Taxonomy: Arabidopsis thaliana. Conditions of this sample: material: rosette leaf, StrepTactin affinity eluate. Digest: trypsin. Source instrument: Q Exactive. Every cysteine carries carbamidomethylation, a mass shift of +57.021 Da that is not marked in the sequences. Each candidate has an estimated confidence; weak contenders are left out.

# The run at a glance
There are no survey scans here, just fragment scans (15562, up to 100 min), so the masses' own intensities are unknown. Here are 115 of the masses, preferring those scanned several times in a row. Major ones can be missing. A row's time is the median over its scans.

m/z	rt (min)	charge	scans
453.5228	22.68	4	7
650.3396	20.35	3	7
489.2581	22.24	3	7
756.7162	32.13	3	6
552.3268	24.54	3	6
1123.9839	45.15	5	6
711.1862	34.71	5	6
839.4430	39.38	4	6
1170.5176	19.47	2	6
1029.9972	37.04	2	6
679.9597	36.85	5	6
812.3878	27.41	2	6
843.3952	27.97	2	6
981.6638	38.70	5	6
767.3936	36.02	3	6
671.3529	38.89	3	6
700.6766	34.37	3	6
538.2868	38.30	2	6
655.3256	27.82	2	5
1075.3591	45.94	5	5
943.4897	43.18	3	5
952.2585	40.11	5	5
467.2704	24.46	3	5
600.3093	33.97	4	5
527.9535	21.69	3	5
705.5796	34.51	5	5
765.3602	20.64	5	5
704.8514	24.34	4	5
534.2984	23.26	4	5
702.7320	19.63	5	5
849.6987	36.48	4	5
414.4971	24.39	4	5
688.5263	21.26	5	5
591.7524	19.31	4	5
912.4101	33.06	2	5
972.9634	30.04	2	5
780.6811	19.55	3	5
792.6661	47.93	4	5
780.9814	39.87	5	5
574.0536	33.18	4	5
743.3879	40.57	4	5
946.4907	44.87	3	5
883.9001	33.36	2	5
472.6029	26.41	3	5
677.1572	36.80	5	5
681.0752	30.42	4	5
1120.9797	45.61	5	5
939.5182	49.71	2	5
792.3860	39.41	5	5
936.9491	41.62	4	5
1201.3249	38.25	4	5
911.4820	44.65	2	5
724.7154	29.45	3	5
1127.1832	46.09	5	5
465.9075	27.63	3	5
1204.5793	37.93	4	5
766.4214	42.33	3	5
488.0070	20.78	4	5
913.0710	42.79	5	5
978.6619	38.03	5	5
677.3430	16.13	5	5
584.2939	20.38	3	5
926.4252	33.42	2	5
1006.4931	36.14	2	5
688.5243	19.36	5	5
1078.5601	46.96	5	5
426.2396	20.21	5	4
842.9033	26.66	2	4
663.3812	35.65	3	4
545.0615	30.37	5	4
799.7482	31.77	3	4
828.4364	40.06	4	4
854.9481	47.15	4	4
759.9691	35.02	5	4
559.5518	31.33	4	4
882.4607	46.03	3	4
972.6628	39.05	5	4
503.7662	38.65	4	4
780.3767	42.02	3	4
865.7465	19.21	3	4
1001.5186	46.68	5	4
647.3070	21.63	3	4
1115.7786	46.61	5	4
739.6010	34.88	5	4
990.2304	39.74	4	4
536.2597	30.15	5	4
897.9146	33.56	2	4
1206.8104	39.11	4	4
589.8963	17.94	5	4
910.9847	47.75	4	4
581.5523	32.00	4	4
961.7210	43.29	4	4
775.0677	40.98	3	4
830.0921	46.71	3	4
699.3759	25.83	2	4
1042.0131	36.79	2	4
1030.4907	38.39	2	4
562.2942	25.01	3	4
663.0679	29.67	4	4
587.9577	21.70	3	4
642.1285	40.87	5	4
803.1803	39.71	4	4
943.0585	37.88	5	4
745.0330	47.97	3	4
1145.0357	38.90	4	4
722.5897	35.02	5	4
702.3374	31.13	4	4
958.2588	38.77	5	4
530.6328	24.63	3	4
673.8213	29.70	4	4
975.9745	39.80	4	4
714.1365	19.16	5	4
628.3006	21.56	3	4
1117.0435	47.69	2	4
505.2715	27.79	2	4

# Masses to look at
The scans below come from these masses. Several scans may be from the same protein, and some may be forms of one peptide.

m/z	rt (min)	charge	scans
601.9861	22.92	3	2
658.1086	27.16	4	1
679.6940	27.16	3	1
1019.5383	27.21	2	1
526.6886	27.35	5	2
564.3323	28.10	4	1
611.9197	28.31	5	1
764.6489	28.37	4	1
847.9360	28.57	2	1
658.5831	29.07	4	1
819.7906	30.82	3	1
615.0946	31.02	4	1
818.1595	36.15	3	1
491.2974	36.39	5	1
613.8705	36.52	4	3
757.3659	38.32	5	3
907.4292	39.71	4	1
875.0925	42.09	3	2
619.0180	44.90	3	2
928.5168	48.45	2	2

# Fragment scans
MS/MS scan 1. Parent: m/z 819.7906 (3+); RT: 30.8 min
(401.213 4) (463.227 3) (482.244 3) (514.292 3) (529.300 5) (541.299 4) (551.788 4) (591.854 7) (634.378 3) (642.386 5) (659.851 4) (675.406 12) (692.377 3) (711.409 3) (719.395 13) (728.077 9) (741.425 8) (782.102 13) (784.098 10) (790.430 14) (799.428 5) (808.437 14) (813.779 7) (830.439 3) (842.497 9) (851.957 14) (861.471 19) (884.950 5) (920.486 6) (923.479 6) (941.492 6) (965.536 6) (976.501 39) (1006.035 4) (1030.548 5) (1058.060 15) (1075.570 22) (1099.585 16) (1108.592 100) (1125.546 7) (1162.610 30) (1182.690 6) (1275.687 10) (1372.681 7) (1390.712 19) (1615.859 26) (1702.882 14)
Best match: LKTGEILSPKDISVDADGTSLAVK (99%)
Fragment ions: [(529.30, "b5"), (541.30, "internal PKDIS"), (642.39, "b6"), (675.41, "y7"), (741.43, "b14^2"), (790.43, "y8"), (799.43, "y16-H2O^2"), (808.44, "y16^2"), (813.78, "precursor-H2O^3"), (842.50, "b8"), (851.96, "y17^2"), (861.47, "y9"), (920.49, "b18^2"), (976.50, "y10"), (1058.06, "y21^2"), (1075.57, "y11"), (1099.59, "y22-H2O^2"), (1108.59, "y22^2"), (1162.61, "y12"), (1182.69, "b11"), (1275.69, "y13"), (1372.68, "y14-H2O"), (1390.71, "y14"), (1615.86, "y16"), (1702.88, "y17")]

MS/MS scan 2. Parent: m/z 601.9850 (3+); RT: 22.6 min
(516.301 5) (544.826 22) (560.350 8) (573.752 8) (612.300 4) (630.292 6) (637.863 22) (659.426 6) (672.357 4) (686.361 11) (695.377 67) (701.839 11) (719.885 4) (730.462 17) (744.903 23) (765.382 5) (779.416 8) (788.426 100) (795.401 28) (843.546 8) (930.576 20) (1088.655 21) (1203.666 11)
Best match: DISVDADGTSLAVKEKR (90%)
Fragment ions: [(544.83, "y10^2"), (560.35, "y4"), (637.86, "y12^2"), (659.43, "y5"), (686.36, "y13-H2O^2"), (695.38, "y13^2"), (730.46, "y6"), (744.90, "y14^2"), (779.42, "y15-H2O^2"), (788.43, "y15^2"), (843.55, "y7"), (930.58, "y8"), (1088.66, "y10"), (1203.67, "y11")]

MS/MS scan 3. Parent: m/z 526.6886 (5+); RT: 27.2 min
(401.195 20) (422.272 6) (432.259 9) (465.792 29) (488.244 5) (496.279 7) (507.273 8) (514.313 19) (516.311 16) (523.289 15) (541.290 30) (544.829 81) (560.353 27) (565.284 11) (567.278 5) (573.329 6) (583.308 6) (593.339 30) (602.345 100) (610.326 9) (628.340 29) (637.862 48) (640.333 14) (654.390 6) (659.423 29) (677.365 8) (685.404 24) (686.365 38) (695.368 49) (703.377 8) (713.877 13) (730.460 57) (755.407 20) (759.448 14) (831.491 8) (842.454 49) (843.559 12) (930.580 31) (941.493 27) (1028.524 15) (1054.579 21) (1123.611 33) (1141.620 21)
Relative to scan 2, this peptide measures about 825.47 Da heavier. Recurring here: scan 2's y4, y5, y6, y8, y10^2, y12^2 and y13^2.
Best match: TGEILSPKDISVDADGTSLAVKEKR (99%)
Fragment ions: [(422.27, "y7^2"), (432.26, "y3"), (465.79, "y8^2"), (496.28, "b5-H2O"), (516.31, "y9^2"), (523.29, "precursor-NH3^5"), (544.83, "y10^2"), (560.35, "y4"), (583.31, "b6-H2O"), (593.34, "y11-H2O^2"), (602.35, "y11^2"), (637.86, "y12^2"), (659.42, "y5"), (686.37, "y13-H2O^2"), (695.37, "y13^2"), (713.88, "b14^2"), (730.46, "y6"), (930.58, "y8"), (941.49, "b9"), (1054.58, "b10"), (1123.61, "b11-H2O"), (1141.62, "b11")]

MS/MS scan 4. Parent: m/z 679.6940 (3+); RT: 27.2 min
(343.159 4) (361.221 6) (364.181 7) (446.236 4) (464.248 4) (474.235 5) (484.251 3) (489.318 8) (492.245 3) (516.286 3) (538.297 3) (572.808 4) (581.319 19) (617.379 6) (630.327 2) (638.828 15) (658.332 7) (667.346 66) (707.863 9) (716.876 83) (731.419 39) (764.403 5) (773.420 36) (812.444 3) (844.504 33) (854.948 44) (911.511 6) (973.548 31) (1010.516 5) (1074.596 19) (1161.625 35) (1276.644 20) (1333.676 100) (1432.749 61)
Best match: GASIYIVGDSTEINQKVSR (99%)
Fragment ions: [(361.22, "y3"), (474.24, "b5-H2O"), (489.32, "y4"), (492.25, "b5"), (572.81, "y10-NH3^2"), (581.32, "y10^2"), (617.38, "y5"), (630.33, "y11-NH3^2"), (638.83, "y11^2"), (658.33, "y12-H2O^2"), (667.35, "y12^2"), (707.86, "y13-H2O^2"), (716.88, "y13^2"), (731.42, "y6"), (764.40, "y14-H2O^2"), (773.42, "y14^2"), (844.50, "y7"), (854.95, "y15^2"), (973.55, "y8"), (1074.60, "y9"), (1161.63, "y10"), (1276.64, "y11"), (1333.68, "y12"), (1432.75, "y13")]

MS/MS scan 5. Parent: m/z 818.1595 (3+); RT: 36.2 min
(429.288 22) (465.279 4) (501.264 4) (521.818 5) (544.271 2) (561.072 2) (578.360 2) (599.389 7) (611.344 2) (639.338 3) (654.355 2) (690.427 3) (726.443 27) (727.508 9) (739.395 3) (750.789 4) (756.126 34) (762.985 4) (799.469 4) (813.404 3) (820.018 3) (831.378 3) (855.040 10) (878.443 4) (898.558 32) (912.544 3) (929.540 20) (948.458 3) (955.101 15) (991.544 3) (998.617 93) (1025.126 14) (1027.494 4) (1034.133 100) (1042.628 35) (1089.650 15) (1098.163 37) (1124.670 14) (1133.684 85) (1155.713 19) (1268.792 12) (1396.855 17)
Best match: SVAQASLSALKQLIISDKGLPGKK (99%)
Fragment ions: [(429.29, "y4"), (465.28, "y9^2"), (521.82, "y10^2"), (544.27, "b6"), (578.36, "y11^2"), (599.39, "y6"), (690.43, "y13-NH3^2"), (756.13, "y22^3"), (762.99, "y14^2"), (855.04, "y16^2"), (898.56, "y17^2"), (929.54, "y9"), (955.10, "y18^2"), (998.62, "y19^2"), (1025.13, "y20-H2O^2"), (1034.13, "y20^2"), (1042.63, "y10"), (1098.16, "y21^2"), (1124.67, "y22-H2O^2"), (1133.68, "y22^2"), (1155.71, "y11"), (1268.79, "y12"), (1396.86, "y13")]

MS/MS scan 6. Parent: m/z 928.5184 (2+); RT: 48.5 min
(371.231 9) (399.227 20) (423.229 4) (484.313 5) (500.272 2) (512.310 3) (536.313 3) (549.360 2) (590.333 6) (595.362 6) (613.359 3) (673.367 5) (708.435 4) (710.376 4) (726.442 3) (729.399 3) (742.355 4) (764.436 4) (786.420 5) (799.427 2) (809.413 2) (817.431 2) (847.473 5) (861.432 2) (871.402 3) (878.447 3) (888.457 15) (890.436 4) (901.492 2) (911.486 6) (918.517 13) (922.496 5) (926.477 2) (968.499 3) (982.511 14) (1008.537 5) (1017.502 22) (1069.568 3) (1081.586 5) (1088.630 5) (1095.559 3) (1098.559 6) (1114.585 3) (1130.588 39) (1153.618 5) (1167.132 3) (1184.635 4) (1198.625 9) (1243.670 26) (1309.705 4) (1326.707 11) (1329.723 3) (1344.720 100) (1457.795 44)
Best match: N[Deamidated]GLLITLLETNHLFEK (95%)
Fragment ions: [(371.23, "a4"), (399.23, "b4"), (423.23, "y3"), (484.31, "a5"), (512.31, "b5"), (536.31, "y4"), (613.36, "b6"), (673.37, "y5"), (708.44, "b7-H2O"), (726.44, "b7"), (729.40, "y12^2"), (888.46, "y7"), (1017.50, "y8"), (1130.59, "y9"), (1243.67, "y10"), (1326.71, "y11-H2O"), (1344.72, "y11"), (1457.80, "y12")]

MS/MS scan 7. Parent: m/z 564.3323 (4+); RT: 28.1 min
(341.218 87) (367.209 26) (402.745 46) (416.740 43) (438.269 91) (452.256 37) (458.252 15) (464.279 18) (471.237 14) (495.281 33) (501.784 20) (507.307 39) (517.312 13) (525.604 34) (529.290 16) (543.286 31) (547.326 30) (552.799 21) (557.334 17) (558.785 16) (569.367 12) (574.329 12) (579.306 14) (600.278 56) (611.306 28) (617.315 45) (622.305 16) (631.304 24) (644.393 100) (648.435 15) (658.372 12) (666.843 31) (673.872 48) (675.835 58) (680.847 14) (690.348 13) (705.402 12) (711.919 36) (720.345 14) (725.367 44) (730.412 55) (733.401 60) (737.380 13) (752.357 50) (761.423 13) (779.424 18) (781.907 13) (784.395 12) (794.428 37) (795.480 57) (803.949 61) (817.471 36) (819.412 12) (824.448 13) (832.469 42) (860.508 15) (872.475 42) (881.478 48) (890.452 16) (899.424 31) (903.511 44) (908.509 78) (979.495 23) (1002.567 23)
Best match: AKVHAPEVAVDTKIFLPPPPK (99%)
Fragment ions: [(341.22, "y3"), (367.21, "b7^2"), (416.74, "b8^2"), (438.27, "y4"), (452.26, "b9^2"), (501.78, "b10^2"), (507.31, "b5"), (611.31, "internal PEVAVD"), (673.87, "b13^2"), (705.40, "a7"), (711.92, "y13^2"), (730.41, "b14^2"), (733.40, "b7"), (795.48, "y7"), (803.95, "b15^2"), (817.47, "y15-NH3^2"), (832.47, "b8"), (860.51, "b16^2"), (903.51, "b9"), (1002.57, "b10")]

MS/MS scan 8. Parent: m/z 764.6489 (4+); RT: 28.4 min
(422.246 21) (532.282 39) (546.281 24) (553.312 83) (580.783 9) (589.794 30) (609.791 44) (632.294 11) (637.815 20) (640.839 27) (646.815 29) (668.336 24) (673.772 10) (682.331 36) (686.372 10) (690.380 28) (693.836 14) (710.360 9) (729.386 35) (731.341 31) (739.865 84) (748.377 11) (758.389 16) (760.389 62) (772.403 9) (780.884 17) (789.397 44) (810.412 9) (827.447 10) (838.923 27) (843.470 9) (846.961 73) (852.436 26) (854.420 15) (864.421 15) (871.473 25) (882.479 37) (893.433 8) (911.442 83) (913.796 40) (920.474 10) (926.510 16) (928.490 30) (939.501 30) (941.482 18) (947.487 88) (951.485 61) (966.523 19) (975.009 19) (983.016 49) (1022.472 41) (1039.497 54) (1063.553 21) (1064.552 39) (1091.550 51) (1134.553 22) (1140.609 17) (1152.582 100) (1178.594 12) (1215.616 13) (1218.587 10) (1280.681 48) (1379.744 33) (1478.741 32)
Best match: SKQEREIGYSNADVVVKLQGWDPTHAK (99%)
Fragment ions: [(546.28, "b9^2"), (553.31, "y5"), (580.78, "b10-H2O^2"), (589.79, "b10^2"), (637.82, "b11-H2O^2"), (640.84, "y11^2"), (646.82, "b11^2"), (668.34, "y6"), (682.33, "b12^2"), (690.38, "y12^2"), (731.34, "b13-NH3^2"), (758.39, "b6"), (760.39, "precursor-NH3^4"), (780.88, "b14-NH3^2"), (789.40, "b14^2"), (838.92, "b15^2"), (843.47, "a7"), (846.96, "y15^2"), (854.42, "y7"), (871.47, "b7"), (882.48, "y16^2"), (893.43, "y8-H2O"), (911.44, "y8"), (928.49, "b8"), (939.50, "y17^2"), (947.49, "y25^3"), (983.02, "y18^2"), (1022.47, "y9-NH3"), (1039.50, "y9"), (1063.55, "a9"), (1064.55, "y19^2"), (1091.55, "b9"), (1140.61, "y21-H2O^2"), (1152.58, "y10"), (1178.59, "b10"), (1280.68, "y11"), (1379.74, "y12")]

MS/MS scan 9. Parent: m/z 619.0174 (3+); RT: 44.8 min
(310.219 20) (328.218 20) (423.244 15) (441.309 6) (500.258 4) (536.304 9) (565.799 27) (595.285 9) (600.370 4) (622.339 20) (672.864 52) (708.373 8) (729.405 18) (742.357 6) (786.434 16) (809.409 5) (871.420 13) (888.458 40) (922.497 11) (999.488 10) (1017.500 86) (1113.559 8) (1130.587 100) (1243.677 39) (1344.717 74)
Compared with scan 6, this peptide measures about 0.99 Da lighter. The peaks in common include scan 6's y4, y7, y8, y9, y10, y11 and y12^2.
Best match: NGLLITLLETNHLFEK (90%)
Fragment ions: [(441.31, "internal LLIT"), (536.30, "y4"), (565.80, "y9^2"), (622.34, "y10^2"), (672.86, "y11^2"), (729.41, "y12^2"), (888.46, "y7"), (999.49, "y8-H2O"), (1017.50, "y8"), (1113.56, "y9-NH3"), (1130.59, "y9"), (1243.68, "y10"), (1344.72, "y11")]

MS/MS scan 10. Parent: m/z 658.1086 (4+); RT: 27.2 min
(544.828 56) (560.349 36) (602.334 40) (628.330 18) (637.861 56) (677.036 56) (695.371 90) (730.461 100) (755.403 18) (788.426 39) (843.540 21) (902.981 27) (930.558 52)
The same neutral mass as scan 3, at another charge and at about the same time. Shared peaks include that scan's y4, y6, y10^2, y11^2, y12^2 and y13^2.
Best match: TGEILSPKDISVDADGTSLAVKEKR (90%)
Fragment ions: [(544.83, "y10^2"), (560.35, "y4"), (602.33, "y11^2"), (637.86, "y12^2"), (677.04, "y19^3"), (695.37, "y13^2"), (730.46, "y6"), (788.43, "y15^2"), (843.54, "y7"), (930.56, "y8")]

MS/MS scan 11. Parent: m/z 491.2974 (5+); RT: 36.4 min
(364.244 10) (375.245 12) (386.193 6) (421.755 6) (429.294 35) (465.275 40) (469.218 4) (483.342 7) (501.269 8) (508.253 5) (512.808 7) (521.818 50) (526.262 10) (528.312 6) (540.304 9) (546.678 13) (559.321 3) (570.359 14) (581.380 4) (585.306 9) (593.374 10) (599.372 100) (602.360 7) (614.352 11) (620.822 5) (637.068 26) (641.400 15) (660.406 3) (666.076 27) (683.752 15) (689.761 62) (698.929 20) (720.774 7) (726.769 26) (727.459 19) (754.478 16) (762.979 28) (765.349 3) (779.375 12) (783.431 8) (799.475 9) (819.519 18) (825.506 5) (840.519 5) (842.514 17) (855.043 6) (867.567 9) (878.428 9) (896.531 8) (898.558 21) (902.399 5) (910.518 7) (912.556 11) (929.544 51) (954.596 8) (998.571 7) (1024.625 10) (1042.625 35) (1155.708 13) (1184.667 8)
Same neutral mass as scan 5, at another charge and at about the same time. The peaks in common include that scan's y9, y9^2, y10, y10^2, y11, y14^2, y16^2 and y17^2.
Best match: SVAQASLSALKQLIISDKGLPGKK (99%)
Fragment ions: [(364.24, "y7^2"), (421.76, "y8^2"), (465.28, "y9^2"), (512.81, "y10-H2O^2"), (521.82, "y10^2"), (526.26, "b6-H2O"), (546.68, "y15^3"), (570.36, "y16^3"), (599.37, "y17^3"), (637.07, "y18^3"), (666.08, "y19^3"), (689.76, "y20^3"), (698.93, "y13^2"), (762.98, "y14^2"), (819.52, "y15^2"), (842.51, "y8"), (855.04, "y16^2"), (898.56, "y17^2"), (929.54, "y9"), (1024.63, "y10-H2O"), (1042.63, "y10"), (1155.71, "y11"), (1184.67, "b12")]

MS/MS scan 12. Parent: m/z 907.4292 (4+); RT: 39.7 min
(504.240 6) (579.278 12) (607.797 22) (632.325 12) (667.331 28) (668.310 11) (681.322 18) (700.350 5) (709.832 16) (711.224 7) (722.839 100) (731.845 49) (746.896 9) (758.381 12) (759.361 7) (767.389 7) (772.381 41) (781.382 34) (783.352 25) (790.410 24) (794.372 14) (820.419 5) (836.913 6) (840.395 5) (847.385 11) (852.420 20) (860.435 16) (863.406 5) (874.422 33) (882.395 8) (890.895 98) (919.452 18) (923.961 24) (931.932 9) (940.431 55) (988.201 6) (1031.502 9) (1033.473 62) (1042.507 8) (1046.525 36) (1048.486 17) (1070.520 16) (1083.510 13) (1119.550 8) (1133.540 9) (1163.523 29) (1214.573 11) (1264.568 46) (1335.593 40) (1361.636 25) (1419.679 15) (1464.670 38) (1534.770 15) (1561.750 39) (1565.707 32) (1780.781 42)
Best match: ADQWRHLYSGFTVWVSQTEATDEESAKEEAR (99%)
Fragment ions: [(504.24, "y4"), (579.28, "b9^2"), (607.80, "b10^2"), (632.33, "y5"), (668.31, "y12^2"), (681.32, "b11^2"), (722.84, "b12-H2O^2"), (731.85, "b12^2"), (772.38, "y7-H2O"), (781.38, "b13^2"), (783.35, "y14^2"), (790.41, "y7"), (794.37, "b6"), (847.39, "y15^2"), (874.42, "b14^2"), (882.40, "y16-NH3^2"), (890.90, "y16^2"), (919.45, "y8"), (923.96, "b15^2"), (931.93, "y17-NH3^2"), (940.43, "y17^2"), (1031.50, "b17^2"), (1033.47, "y18^2"), (1048.49, "y9"), (1070.52, "b8"), (1133.54, "y20^2"), (1163.52, "y10"), (1214.57, "b10"), (1264.57, "y11"), (1335.59, "y12"), (1361.64, "b11"), (1464.67, "y13"), (1561.75, "b13"), (1565.71, "y14"), (1780.78, "y16")]

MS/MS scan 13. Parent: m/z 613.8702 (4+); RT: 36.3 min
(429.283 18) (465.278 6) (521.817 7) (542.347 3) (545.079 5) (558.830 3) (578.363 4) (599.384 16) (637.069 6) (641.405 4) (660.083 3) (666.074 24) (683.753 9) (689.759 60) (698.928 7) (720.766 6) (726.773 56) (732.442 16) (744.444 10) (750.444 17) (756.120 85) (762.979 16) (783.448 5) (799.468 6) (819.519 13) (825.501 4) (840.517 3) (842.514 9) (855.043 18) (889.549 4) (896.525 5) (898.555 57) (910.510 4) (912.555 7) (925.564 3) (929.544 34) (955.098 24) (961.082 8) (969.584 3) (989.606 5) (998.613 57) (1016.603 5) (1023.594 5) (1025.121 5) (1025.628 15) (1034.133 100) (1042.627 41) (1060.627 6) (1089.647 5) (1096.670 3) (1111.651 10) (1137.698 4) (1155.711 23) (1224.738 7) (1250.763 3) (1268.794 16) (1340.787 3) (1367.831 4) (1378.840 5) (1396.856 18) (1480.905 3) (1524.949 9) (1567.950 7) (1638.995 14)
Same neutral mass as scan 11, in a different charge state and at about the same time. Shared peaks include that scan's y13^2, y14^2, y15^2, y16^2, y17^2, y18^3, y19^3 and y20^3.
Best match: SVAQASLSALKQLIISDKGLPGKK (99%)
Fragment ions: [(429.28, "y4"), (465.28, "y9^2"), (521.82, "y10^2"), (578.36, "y11^2"), (599.38, "y6"), (637.07, "y18^3"), (666.07, "y19^3"), (689.76, "y20^3"), (698.93, "y13^2"), (732.44, "y21^3"), (756.12, "y22^3"), (762.98, "y14^2"), (819.52, "y15^2"), (842.51, "y8"), (855.04, "y16^2"), (889.55, "y17-H2O^2"), (898.56, "y17^2"), (910.51, "b10-H2O"), (929.54, "y9"), (955.10, "y18^2"), (989.61, "y19-H2O^2"), (998.61, "y19^2"), (1025.12, "y20-H2O^2"), (1025.63, "y20-NH3^2"), (1034.13, "y20^2"), (1042.63, "y10"), (1137.70, "y11-H2O"), (1155.71, "y11"), (1268.79, "y12"), (1378.84, "y13-H2O"), (1396.86, "y13"), (1524.95, "y14")]

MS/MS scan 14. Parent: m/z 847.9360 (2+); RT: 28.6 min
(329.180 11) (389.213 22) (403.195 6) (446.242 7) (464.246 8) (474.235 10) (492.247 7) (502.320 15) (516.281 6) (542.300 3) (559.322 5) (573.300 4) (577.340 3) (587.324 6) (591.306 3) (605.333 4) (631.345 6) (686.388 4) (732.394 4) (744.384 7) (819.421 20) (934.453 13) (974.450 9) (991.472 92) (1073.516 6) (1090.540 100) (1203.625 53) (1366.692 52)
Against scan 4, the neutral mass is about 342.20 Da lighter. The peaks in common include that scan's b5. Shifted by that mass: that scan's y6 to 389.21 (y3 here), y8 to 631.35 (y5 here), y9 to 732.39 (y6 here), y10 to 819.42 (y7 here), y11 to 934.45 (y8 here).
Best match: GASIYIVGDSTEINQK (99%)
Fragment ions: [(329.18, "b4"), (389.21, "y3"), (474.24, "b5-H2O"), (492.25, "b5"), (577.34, "a6"), (587.32, "b6-H2O"), (605.33, "b6"), (631.35, "y5"), (686.39, "b7-H2O"), (732.39, "y6"), (819.42, "y7"), (934.45, "y8"), (974.45, "y9-NH3"), (991.47, "y9"), (1073.52, "y10-NH3"), (1090.54, "y10"), (1203.63, "y11"), (1366.69, "y12")]

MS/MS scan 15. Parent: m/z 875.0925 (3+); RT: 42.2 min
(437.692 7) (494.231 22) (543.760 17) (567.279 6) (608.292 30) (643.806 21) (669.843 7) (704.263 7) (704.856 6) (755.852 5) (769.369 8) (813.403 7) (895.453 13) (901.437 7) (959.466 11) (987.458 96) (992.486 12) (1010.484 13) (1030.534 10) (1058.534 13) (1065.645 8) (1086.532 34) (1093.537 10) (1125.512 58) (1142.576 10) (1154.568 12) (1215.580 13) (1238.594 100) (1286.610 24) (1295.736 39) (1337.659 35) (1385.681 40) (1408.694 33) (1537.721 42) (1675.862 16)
Best match: CR[Methyl]EEDLGLVEAVLDDAKEEYAGK (40%); CRE[Methyl]EDLGLVEAVLDDAKEEYAGK (15%); CREE[Methyl]DLGLVEAVLDDAKEEYAGK (15%); CREED[Methyl]LGLVEAVLDDAKEEYAGK (10%)
Localization is not certain.
Fragment ions for the leading candidate: [(437.69, "b7^2"), (494.23, "b8^2"), (543.76, "b9^2"), (567.28, "y5"), (608.29, "b10^2"), (643.81, "b11^2"), (704.26, "b5"), (704.86, "y13^2"), (769.37, "y14^2"), (895.45, "y8"), (959.47, "a8"), (987.46, "b8"), (992.49, "y9-H2O"), (1010.48, "y9"), (1058.53, "a9"), (1086.53, "b9"), (1093.54, "b19^2"), (1125.51, "y10"), (1215.58, "b10"), (1238.59, "y11"), (1286.61, "b11"), (1337.66, "y12"), (1385.68, "b12"), (1408.69, "y13"), (1537.72, "y14")]

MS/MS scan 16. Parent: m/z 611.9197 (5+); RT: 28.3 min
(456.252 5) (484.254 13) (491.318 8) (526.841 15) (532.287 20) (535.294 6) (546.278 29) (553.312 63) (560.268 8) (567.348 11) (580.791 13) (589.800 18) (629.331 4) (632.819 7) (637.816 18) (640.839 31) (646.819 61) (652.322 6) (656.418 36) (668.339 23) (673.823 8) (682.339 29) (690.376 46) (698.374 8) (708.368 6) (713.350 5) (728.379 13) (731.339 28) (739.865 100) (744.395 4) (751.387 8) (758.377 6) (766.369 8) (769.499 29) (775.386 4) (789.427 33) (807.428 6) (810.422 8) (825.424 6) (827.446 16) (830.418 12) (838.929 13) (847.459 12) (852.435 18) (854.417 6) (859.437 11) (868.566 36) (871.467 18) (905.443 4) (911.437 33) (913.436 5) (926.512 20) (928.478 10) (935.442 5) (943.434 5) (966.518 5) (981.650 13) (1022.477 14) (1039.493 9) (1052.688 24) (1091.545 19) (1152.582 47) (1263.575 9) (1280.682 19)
The same neutral mass as scan 8, at another charge and at about the same time. The peaks in common include that scan's y6, y7, y8, y9, y10, y11, y11^2 and y12^2.
Best match: SKQEREIGYSNADVVVKLQGWDPTHAK (99%)
Fragment ions: [(456.25, "y4"), (535.29, "y5-H2O"), (546.28, "b9^2"), (553.31, "y5"), (580.79, "b10-H2O^2"), (589.80, "b10^2"), (629.33, "b5"), (637.82, "b11-H2O^2"), (640.84, "y11^2"), (646.82, "b11^2"), (668.34, "y6"), (673.82, "b12-NH3^2"), (682.34, "b12^2"), (690.38, "y12^2"), (731.34, "b13-NH3^2"), (758.38, "b6"), (830.42, "b15-NH3^2"), (838.93, "b15^2"), (854.42, "y7"), (871.47, "b7"), (911.44, "y8"), (928.48, "b8"), (1022.48, "y9-NH3"), (1039.49, "y9"), (1091.55, "b9"), (1152.58, "y10"), (1280.68, "y11")]
Probable co-eluting peptide: AVALVLPNLKGK, charge 2, m/z 611.90; its peaks: y7 769.50, y8 868.57, y9 981.65, y10 1052.69

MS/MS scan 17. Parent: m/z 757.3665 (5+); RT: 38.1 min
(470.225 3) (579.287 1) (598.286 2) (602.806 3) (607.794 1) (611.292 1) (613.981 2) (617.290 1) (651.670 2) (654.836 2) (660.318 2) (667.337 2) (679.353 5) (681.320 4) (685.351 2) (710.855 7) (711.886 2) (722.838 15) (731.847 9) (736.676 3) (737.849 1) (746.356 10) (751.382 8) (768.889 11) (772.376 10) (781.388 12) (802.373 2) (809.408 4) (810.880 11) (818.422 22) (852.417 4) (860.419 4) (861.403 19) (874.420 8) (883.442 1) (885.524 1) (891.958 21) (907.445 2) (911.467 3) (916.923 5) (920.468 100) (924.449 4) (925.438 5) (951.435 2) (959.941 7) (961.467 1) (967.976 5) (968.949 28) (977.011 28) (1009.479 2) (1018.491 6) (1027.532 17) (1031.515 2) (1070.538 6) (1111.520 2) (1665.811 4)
Relative to scan 12, the neutral mass is about 156.11 Da heavier. The peaks in common include that scan's b8, b9^2, b10^2, b11^2, b12^2, b13^2, b14^2 and b17^2. Moved by the same mass, divided by the ion's charge: that scan's y12^2 to 746.36 (y13^2 here), y14^2 to 861.40 (y15^2 here), y15^2 to 925.44 (y16^2 here), y16^2 to 968.95 (y17^2 here), y17^2 to 1018.49 (y18^2 here).
Best match: ADQWRHLYSGFTVWVSQTEATDEESAKEEARR (90%)
Fragment ions: [(579.29, "b9^2"), (602.81, "y10^2"), (607.79, "b10^2"), (617.29, "y16^3"), (660.32, "y11^2"), (681.32, "b11^2"), (710.86, "y12^2"), (722.84, "b12-H2O^2"), (731.85, "b12^2"), (737.85, "y13-NH3^2"), (746.36, "y13^2"), (772.38, "b13-H2O^2"), (781.39, "b13^2"), (802.37, "y14-NH3^2"), (810.88, "y14^2"), (860.42, "b22^3"), (861.40, "y15^2"), (874.42, "b14^2"), (907.45, "b7"), (916.92, "y16-NH3^2"), (925.44, "y16^2"), (959.94, "y17-H2O^2"), (968.95, "y17^2"), (1009.48, "y18-H2O^2"), (1018.49, "y18^2"), (1031.52, "b17^2"), (1070.54, "b8"), (1111.52, "y19^2")]

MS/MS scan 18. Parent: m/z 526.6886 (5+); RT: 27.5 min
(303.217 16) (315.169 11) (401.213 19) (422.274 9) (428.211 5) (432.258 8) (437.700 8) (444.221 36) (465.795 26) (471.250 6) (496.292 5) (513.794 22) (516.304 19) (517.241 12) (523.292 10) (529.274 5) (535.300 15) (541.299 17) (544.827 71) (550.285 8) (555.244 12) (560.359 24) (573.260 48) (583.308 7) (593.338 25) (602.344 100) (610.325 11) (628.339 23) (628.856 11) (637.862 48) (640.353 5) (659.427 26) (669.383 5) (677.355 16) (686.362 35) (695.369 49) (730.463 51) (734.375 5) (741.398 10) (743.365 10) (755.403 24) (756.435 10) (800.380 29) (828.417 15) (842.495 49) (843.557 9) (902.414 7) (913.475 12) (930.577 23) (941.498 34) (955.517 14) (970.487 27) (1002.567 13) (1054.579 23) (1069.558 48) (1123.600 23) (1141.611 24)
Same precursor as scan 3 and at about the same time. The peaks in common include that scan's y7^2, y8, y8^2, y9^2, y10^2, y11^2, y12^2 and y13^2.
Best match: TGEILSPKDISVDADGTSLAVKEKR (99%)
Fragment ions: [(303.22, "y2"), (422.27, "y7^2"), (432.26, "y3"), (465.80, "y8^2"), (471.25, "b9^2"), (516.30, "y9^2"), (541.30, "internal PKDIS"), (544.83, "y10^2"), (560.36, "y4"), (583.31, "b6-H2O"), (593.34, "y11-H2O^2"), (602.34, "y11^2"), (628.86, "y12-H2O^2"), (637.86, "y12^2"), (659.43, "y5"), (686.36, "y13-H2O^2"), (695.37, "y13^2"), (730.46, "y6"), (843.56, "y7"), (930.58, "y8"), (941.50, "b9"), (1054.58, "b10"), (1123.60, "b11-H2O"), (1141.61, "b11")]

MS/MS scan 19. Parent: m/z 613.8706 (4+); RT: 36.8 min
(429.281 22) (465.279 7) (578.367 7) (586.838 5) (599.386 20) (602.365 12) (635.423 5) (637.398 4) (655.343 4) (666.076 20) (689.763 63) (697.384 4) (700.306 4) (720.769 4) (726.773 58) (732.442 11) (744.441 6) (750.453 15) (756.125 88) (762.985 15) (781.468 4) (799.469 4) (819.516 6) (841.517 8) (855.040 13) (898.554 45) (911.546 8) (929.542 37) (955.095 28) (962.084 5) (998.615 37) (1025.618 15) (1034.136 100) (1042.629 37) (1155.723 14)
Same precursor as scan 13. Shared peaks include that scan's y17^2, y18^2, y19^2, y19^3, y20^2, y20^3, y21^3 and y22^3.
Best match: SVAQASLSALKQLIISDKGLPGKK (99%)
Fragment ions: [(429.28, "y4"), (465.28, "y9^2"), (578.37, "y11^2"), (599.39, "y6"), (666.08, "y19^3"), (689.76, "y20^3"), (732.44, "y21^3"), (756.13, "y22^3"), (762.99, "y14^2"), (819.52, "y15^2"), (855.04, "y16^2"), (898.55, "y17^2"), (911.55, "y9-H2O"), (929.54, "y9"), (955.10, "y18^2"), (998.62, "y19^2"), (1025.62, "y10-NH3"), (1034.14, "y20^2"), (1042.63, "y10"), (1155.72, "y11")]

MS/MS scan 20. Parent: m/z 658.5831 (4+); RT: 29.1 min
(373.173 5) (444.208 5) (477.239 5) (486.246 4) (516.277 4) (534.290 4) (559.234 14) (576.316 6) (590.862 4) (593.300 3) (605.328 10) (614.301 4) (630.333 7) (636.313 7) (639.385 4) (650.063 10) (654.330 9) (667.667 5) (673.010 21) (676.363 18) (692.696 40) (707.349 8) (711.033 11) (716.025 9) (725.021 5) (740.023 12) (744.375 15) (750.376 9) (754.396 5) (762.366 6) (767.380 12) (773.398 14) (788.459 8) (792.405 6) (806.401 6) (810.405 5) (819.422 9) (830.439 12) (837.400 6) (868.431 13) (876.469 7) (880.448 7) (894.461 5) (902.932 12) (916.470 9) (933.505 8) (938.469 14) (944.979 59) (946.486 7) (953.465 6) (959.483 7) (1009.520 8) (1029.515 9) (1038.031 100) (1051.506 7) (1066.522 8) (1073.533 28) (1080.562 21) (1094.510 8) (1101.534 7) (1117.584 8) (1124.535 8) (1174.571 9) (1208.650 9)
Best match: GLSDLAGEGGDNTVHKFGSLAATNTAK (99%)
Fragment ions: [(373.17, "b4"), (516.28, "y5-H2O"), (534.29, "y5"), (605.33, "y6"), (630.33, "y19^3"), (654.33, "precursor-NH3^4"), (676.36, "y7"), (716.03, "y22^3"), (767.38, "b16-H2O^2"), (830.44, "y16^2"), (876.47, "y9"), (916.47, "y18^2"), (933.51, "y10"), (944.98, "y19^2"), (1029.52, "y21-NH3^2"), (1073.53, "y22^2"), (1080.56, "y11"), (1208.65, "y12")]

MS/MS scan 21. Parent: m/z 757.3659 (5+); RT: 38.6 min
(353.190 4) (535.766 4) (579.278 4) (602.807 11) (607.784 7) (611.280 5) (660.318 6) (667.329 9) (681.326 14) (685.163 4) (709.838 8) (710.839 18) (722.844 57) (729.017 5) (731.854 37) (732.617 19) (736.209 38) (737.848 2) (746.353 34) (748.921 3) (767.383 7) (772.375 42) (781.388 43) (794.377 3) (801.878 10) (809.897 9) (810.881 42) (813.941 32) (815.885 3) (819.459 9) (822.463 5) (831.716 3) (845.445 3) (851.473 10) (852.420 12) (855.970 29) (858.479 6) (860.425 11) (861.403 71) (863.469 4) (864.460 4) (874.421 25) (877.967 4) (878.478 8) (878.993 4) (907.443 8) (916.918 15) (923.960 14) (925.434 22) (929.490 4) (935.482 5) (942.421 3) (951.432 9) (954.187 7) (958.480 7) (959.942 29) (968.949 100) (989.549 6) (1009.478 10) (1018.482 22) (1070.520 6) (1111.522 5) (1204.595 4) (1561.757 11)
The same precursor as scan 17. Recurring here: scan 17's y12^2, y13^2, y14^2, y15^2, y16^2, y17^2, y18^2 and y19^2.
Best match: ADQWRHLYSGFTVWVSQTEATDEESAKEEARR (99%)
Fragment ions: [(535.77, "b8^2"), (579.28, "b9^2"), (602.81, "y10^2"), (607.78, "b10^2"), (660.32, "y11^2"), (681.33, "b11^2"), (710.84, "y12^2"), (722.84, "b12-H2O^2"), (731.85, "b12^2"), (737.85, "y13-NH3^2"), (746.35, "y13^2"), (772.38, "b13-H2O^2"), (781.39, "b13^2"), (794.38, "b6"), (801.88, "y14-H2O^2"), (810.88, "y14^2"), (861.40, "y15^2"), (874.42, "b14^2"), (907.44, "b7"), (916.92, "y16-NH3^2"), (923.96, "b15^2"), (925.43, "y16^2"), (929.49, "y8-NH3"), (958.48, "b16-H2O^2"), (959.94, "y17-H2O^2"), (968.95, "y17^2"), (1009.48, "y18-H2O^2"), (1018.48, "y18^2"), (1070.52, "b8"), (1111.52, "y19^2"), (1204.60, "y10"), (1561.76, "b13")]

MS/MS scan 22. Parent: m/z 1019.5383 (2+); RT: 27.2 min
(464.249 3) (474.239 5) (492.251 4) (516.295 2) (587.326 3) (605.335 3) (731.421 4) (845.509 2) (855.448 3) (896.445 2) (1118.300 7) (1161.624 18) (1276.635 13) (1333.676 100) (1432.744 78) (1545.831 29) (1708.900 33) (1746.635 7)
Best match: GASIYIVGDSTEINQKVSR at M+1 (90%)
Fragment ions: [(464.25, "a5"), (474.24, "b5-H2O"), (492.25, "b5"), (587.33, "b6-H2O"), (605.34, "b6"), (731.42, "y6"), (1161.62, "y10"), (1276.64, "y11"), (1333.68, "y12"), (1432.74, "y13"), (1545.83, "y14"), (1708.90, "y15")]

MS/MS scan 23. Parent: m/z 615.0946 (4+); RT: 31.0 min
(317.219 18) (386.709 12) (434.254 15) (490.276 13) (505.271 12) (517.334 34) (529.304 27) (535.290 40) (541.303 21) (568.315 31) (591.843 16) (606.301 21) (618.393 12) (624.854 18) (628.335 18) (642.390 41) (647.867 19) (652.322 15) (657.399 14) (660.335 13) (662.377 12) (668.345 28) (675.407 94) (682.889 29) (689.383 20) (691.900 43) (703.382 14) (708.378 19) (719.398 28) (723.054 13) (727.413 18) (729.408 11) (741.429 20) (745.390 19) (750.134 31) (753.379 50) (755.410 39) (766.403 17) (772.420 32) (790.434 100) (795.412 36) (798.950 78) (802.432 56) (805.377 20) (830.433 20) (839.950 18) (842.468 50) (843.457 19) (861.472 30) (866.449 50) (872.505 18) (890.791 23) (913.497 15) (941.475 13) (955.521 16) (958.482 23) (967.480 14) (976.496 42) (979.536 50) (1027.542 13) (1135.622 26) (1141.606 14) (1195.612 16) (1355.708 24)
Same neutral mass as scan 1, at another charge and at about the same time. Recurring here: scan 1's b5, b6, b14^2, y7, y8, y9 and y10.
Best match: LKTGEILSPKDISVDADGTSLAVK (90%)
Fragment ions: [(317.22, "y3"), (386.71, "y8-H2O^2"), (517.33, "y5"), (529.30, "b5"), (541.30, "internal PKDIS"), (591.84, "b11^2"), (618.39, "y6"), (642.39, "b6"), (657.40, "y7-H2O"), (675.41, "y7"), (682.89, "b13-H2O^2"), (691.90, "b13^2"), (741.43, "b14^2"), (772.42, "y8-H2O"), (790.43, "y8"), (798.95, "b15^2"), (843.46, "y9-H2O"), (861.47, "y9"), (958.48, "y10-H2O"), (976.50, "y10")]

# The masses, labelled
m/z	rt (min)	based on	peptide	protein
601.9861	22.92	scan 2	DISVDADGTSLAVKEKR	SKL2
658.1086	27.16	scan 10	TGEILSPKDISVDADGTSLAVKEKR	SKL2
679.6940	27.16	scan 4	GASIYIVGDSTEINQKVSR	SKL2
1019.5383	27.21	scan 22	GASIYIVGDSTEINQKVSR at M+1	SKL2
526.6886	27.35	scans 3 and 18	TGEILSPKDISVDADGTSLAVKEKR	SKL2
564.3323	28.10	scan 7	AKVHAPEVAVDTKIFLPPPPK	VHA-E1
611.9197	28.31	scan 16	SKQEREIGYSNADVVVKLQGWDPTHAK	SKL2
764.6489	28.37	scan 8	SKQEREIGYSNADVVVKLQGWDPTHAK	SKL2
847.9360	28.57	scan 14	GASIYIVGDSTEINQK	SKL2
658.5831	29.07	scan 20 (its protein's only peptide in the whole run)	GLSDLAGEGGDNTVHKFGSLAATNTAK	hypothetical protein (A0A7G2F0J1) (rests on one peptide)
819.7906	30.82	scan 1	LKTGEILSPKDISVDADGTSLAVK	SKL2
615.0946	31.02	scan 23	LKTGEILSPKDISVDADGTSLAVK	SKL2
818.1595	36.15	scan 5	SVAQASLSALKQLIISDKGLPGKK	SKL2
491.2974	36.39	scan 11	SVAQASLSALKQLIISDKGLPGKK	SKL2
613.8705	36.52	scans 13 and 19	SVAQASLSALKQLIISDKGLPGKK	SKL2
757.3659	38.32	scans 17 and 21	ADQWRHLYSGFTVWVSQTEATDEESAKEEARR	SKL2
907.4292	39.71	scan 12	ADQWRHLYSGFTVWVSQTEATDEESAKEEAR	SKL2
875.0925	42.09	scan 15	CR[Methyl]EEDLGLVEAVLDDAKEEYAGK (site uncertain)	VHA-E1
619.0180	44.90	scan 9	NGLLITLLETNHLFEK	SKL2
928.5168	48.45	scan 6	N[Deamidated]GLLITLLETNHLFEK	SKL2

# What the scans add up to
- Scans 1, 2, 3, 4, 5, 6, 8, 9, 10, 11, 12, 13, 14, 16, 17, 18, 19, 21, 22 and 23: 10 peptides of Probable inactive shikimate kinase like 2, chloroplastic (SKL2, O82290). These scans cover residues 95-137, 185-203 and 272-354 of its 387 residues.
- Scans 7 and 15: 2 peptides of V-type proton ATPase subunit E1 (VHA-E1, Q39258). These scans cover residues 134-177 of its 230 residues.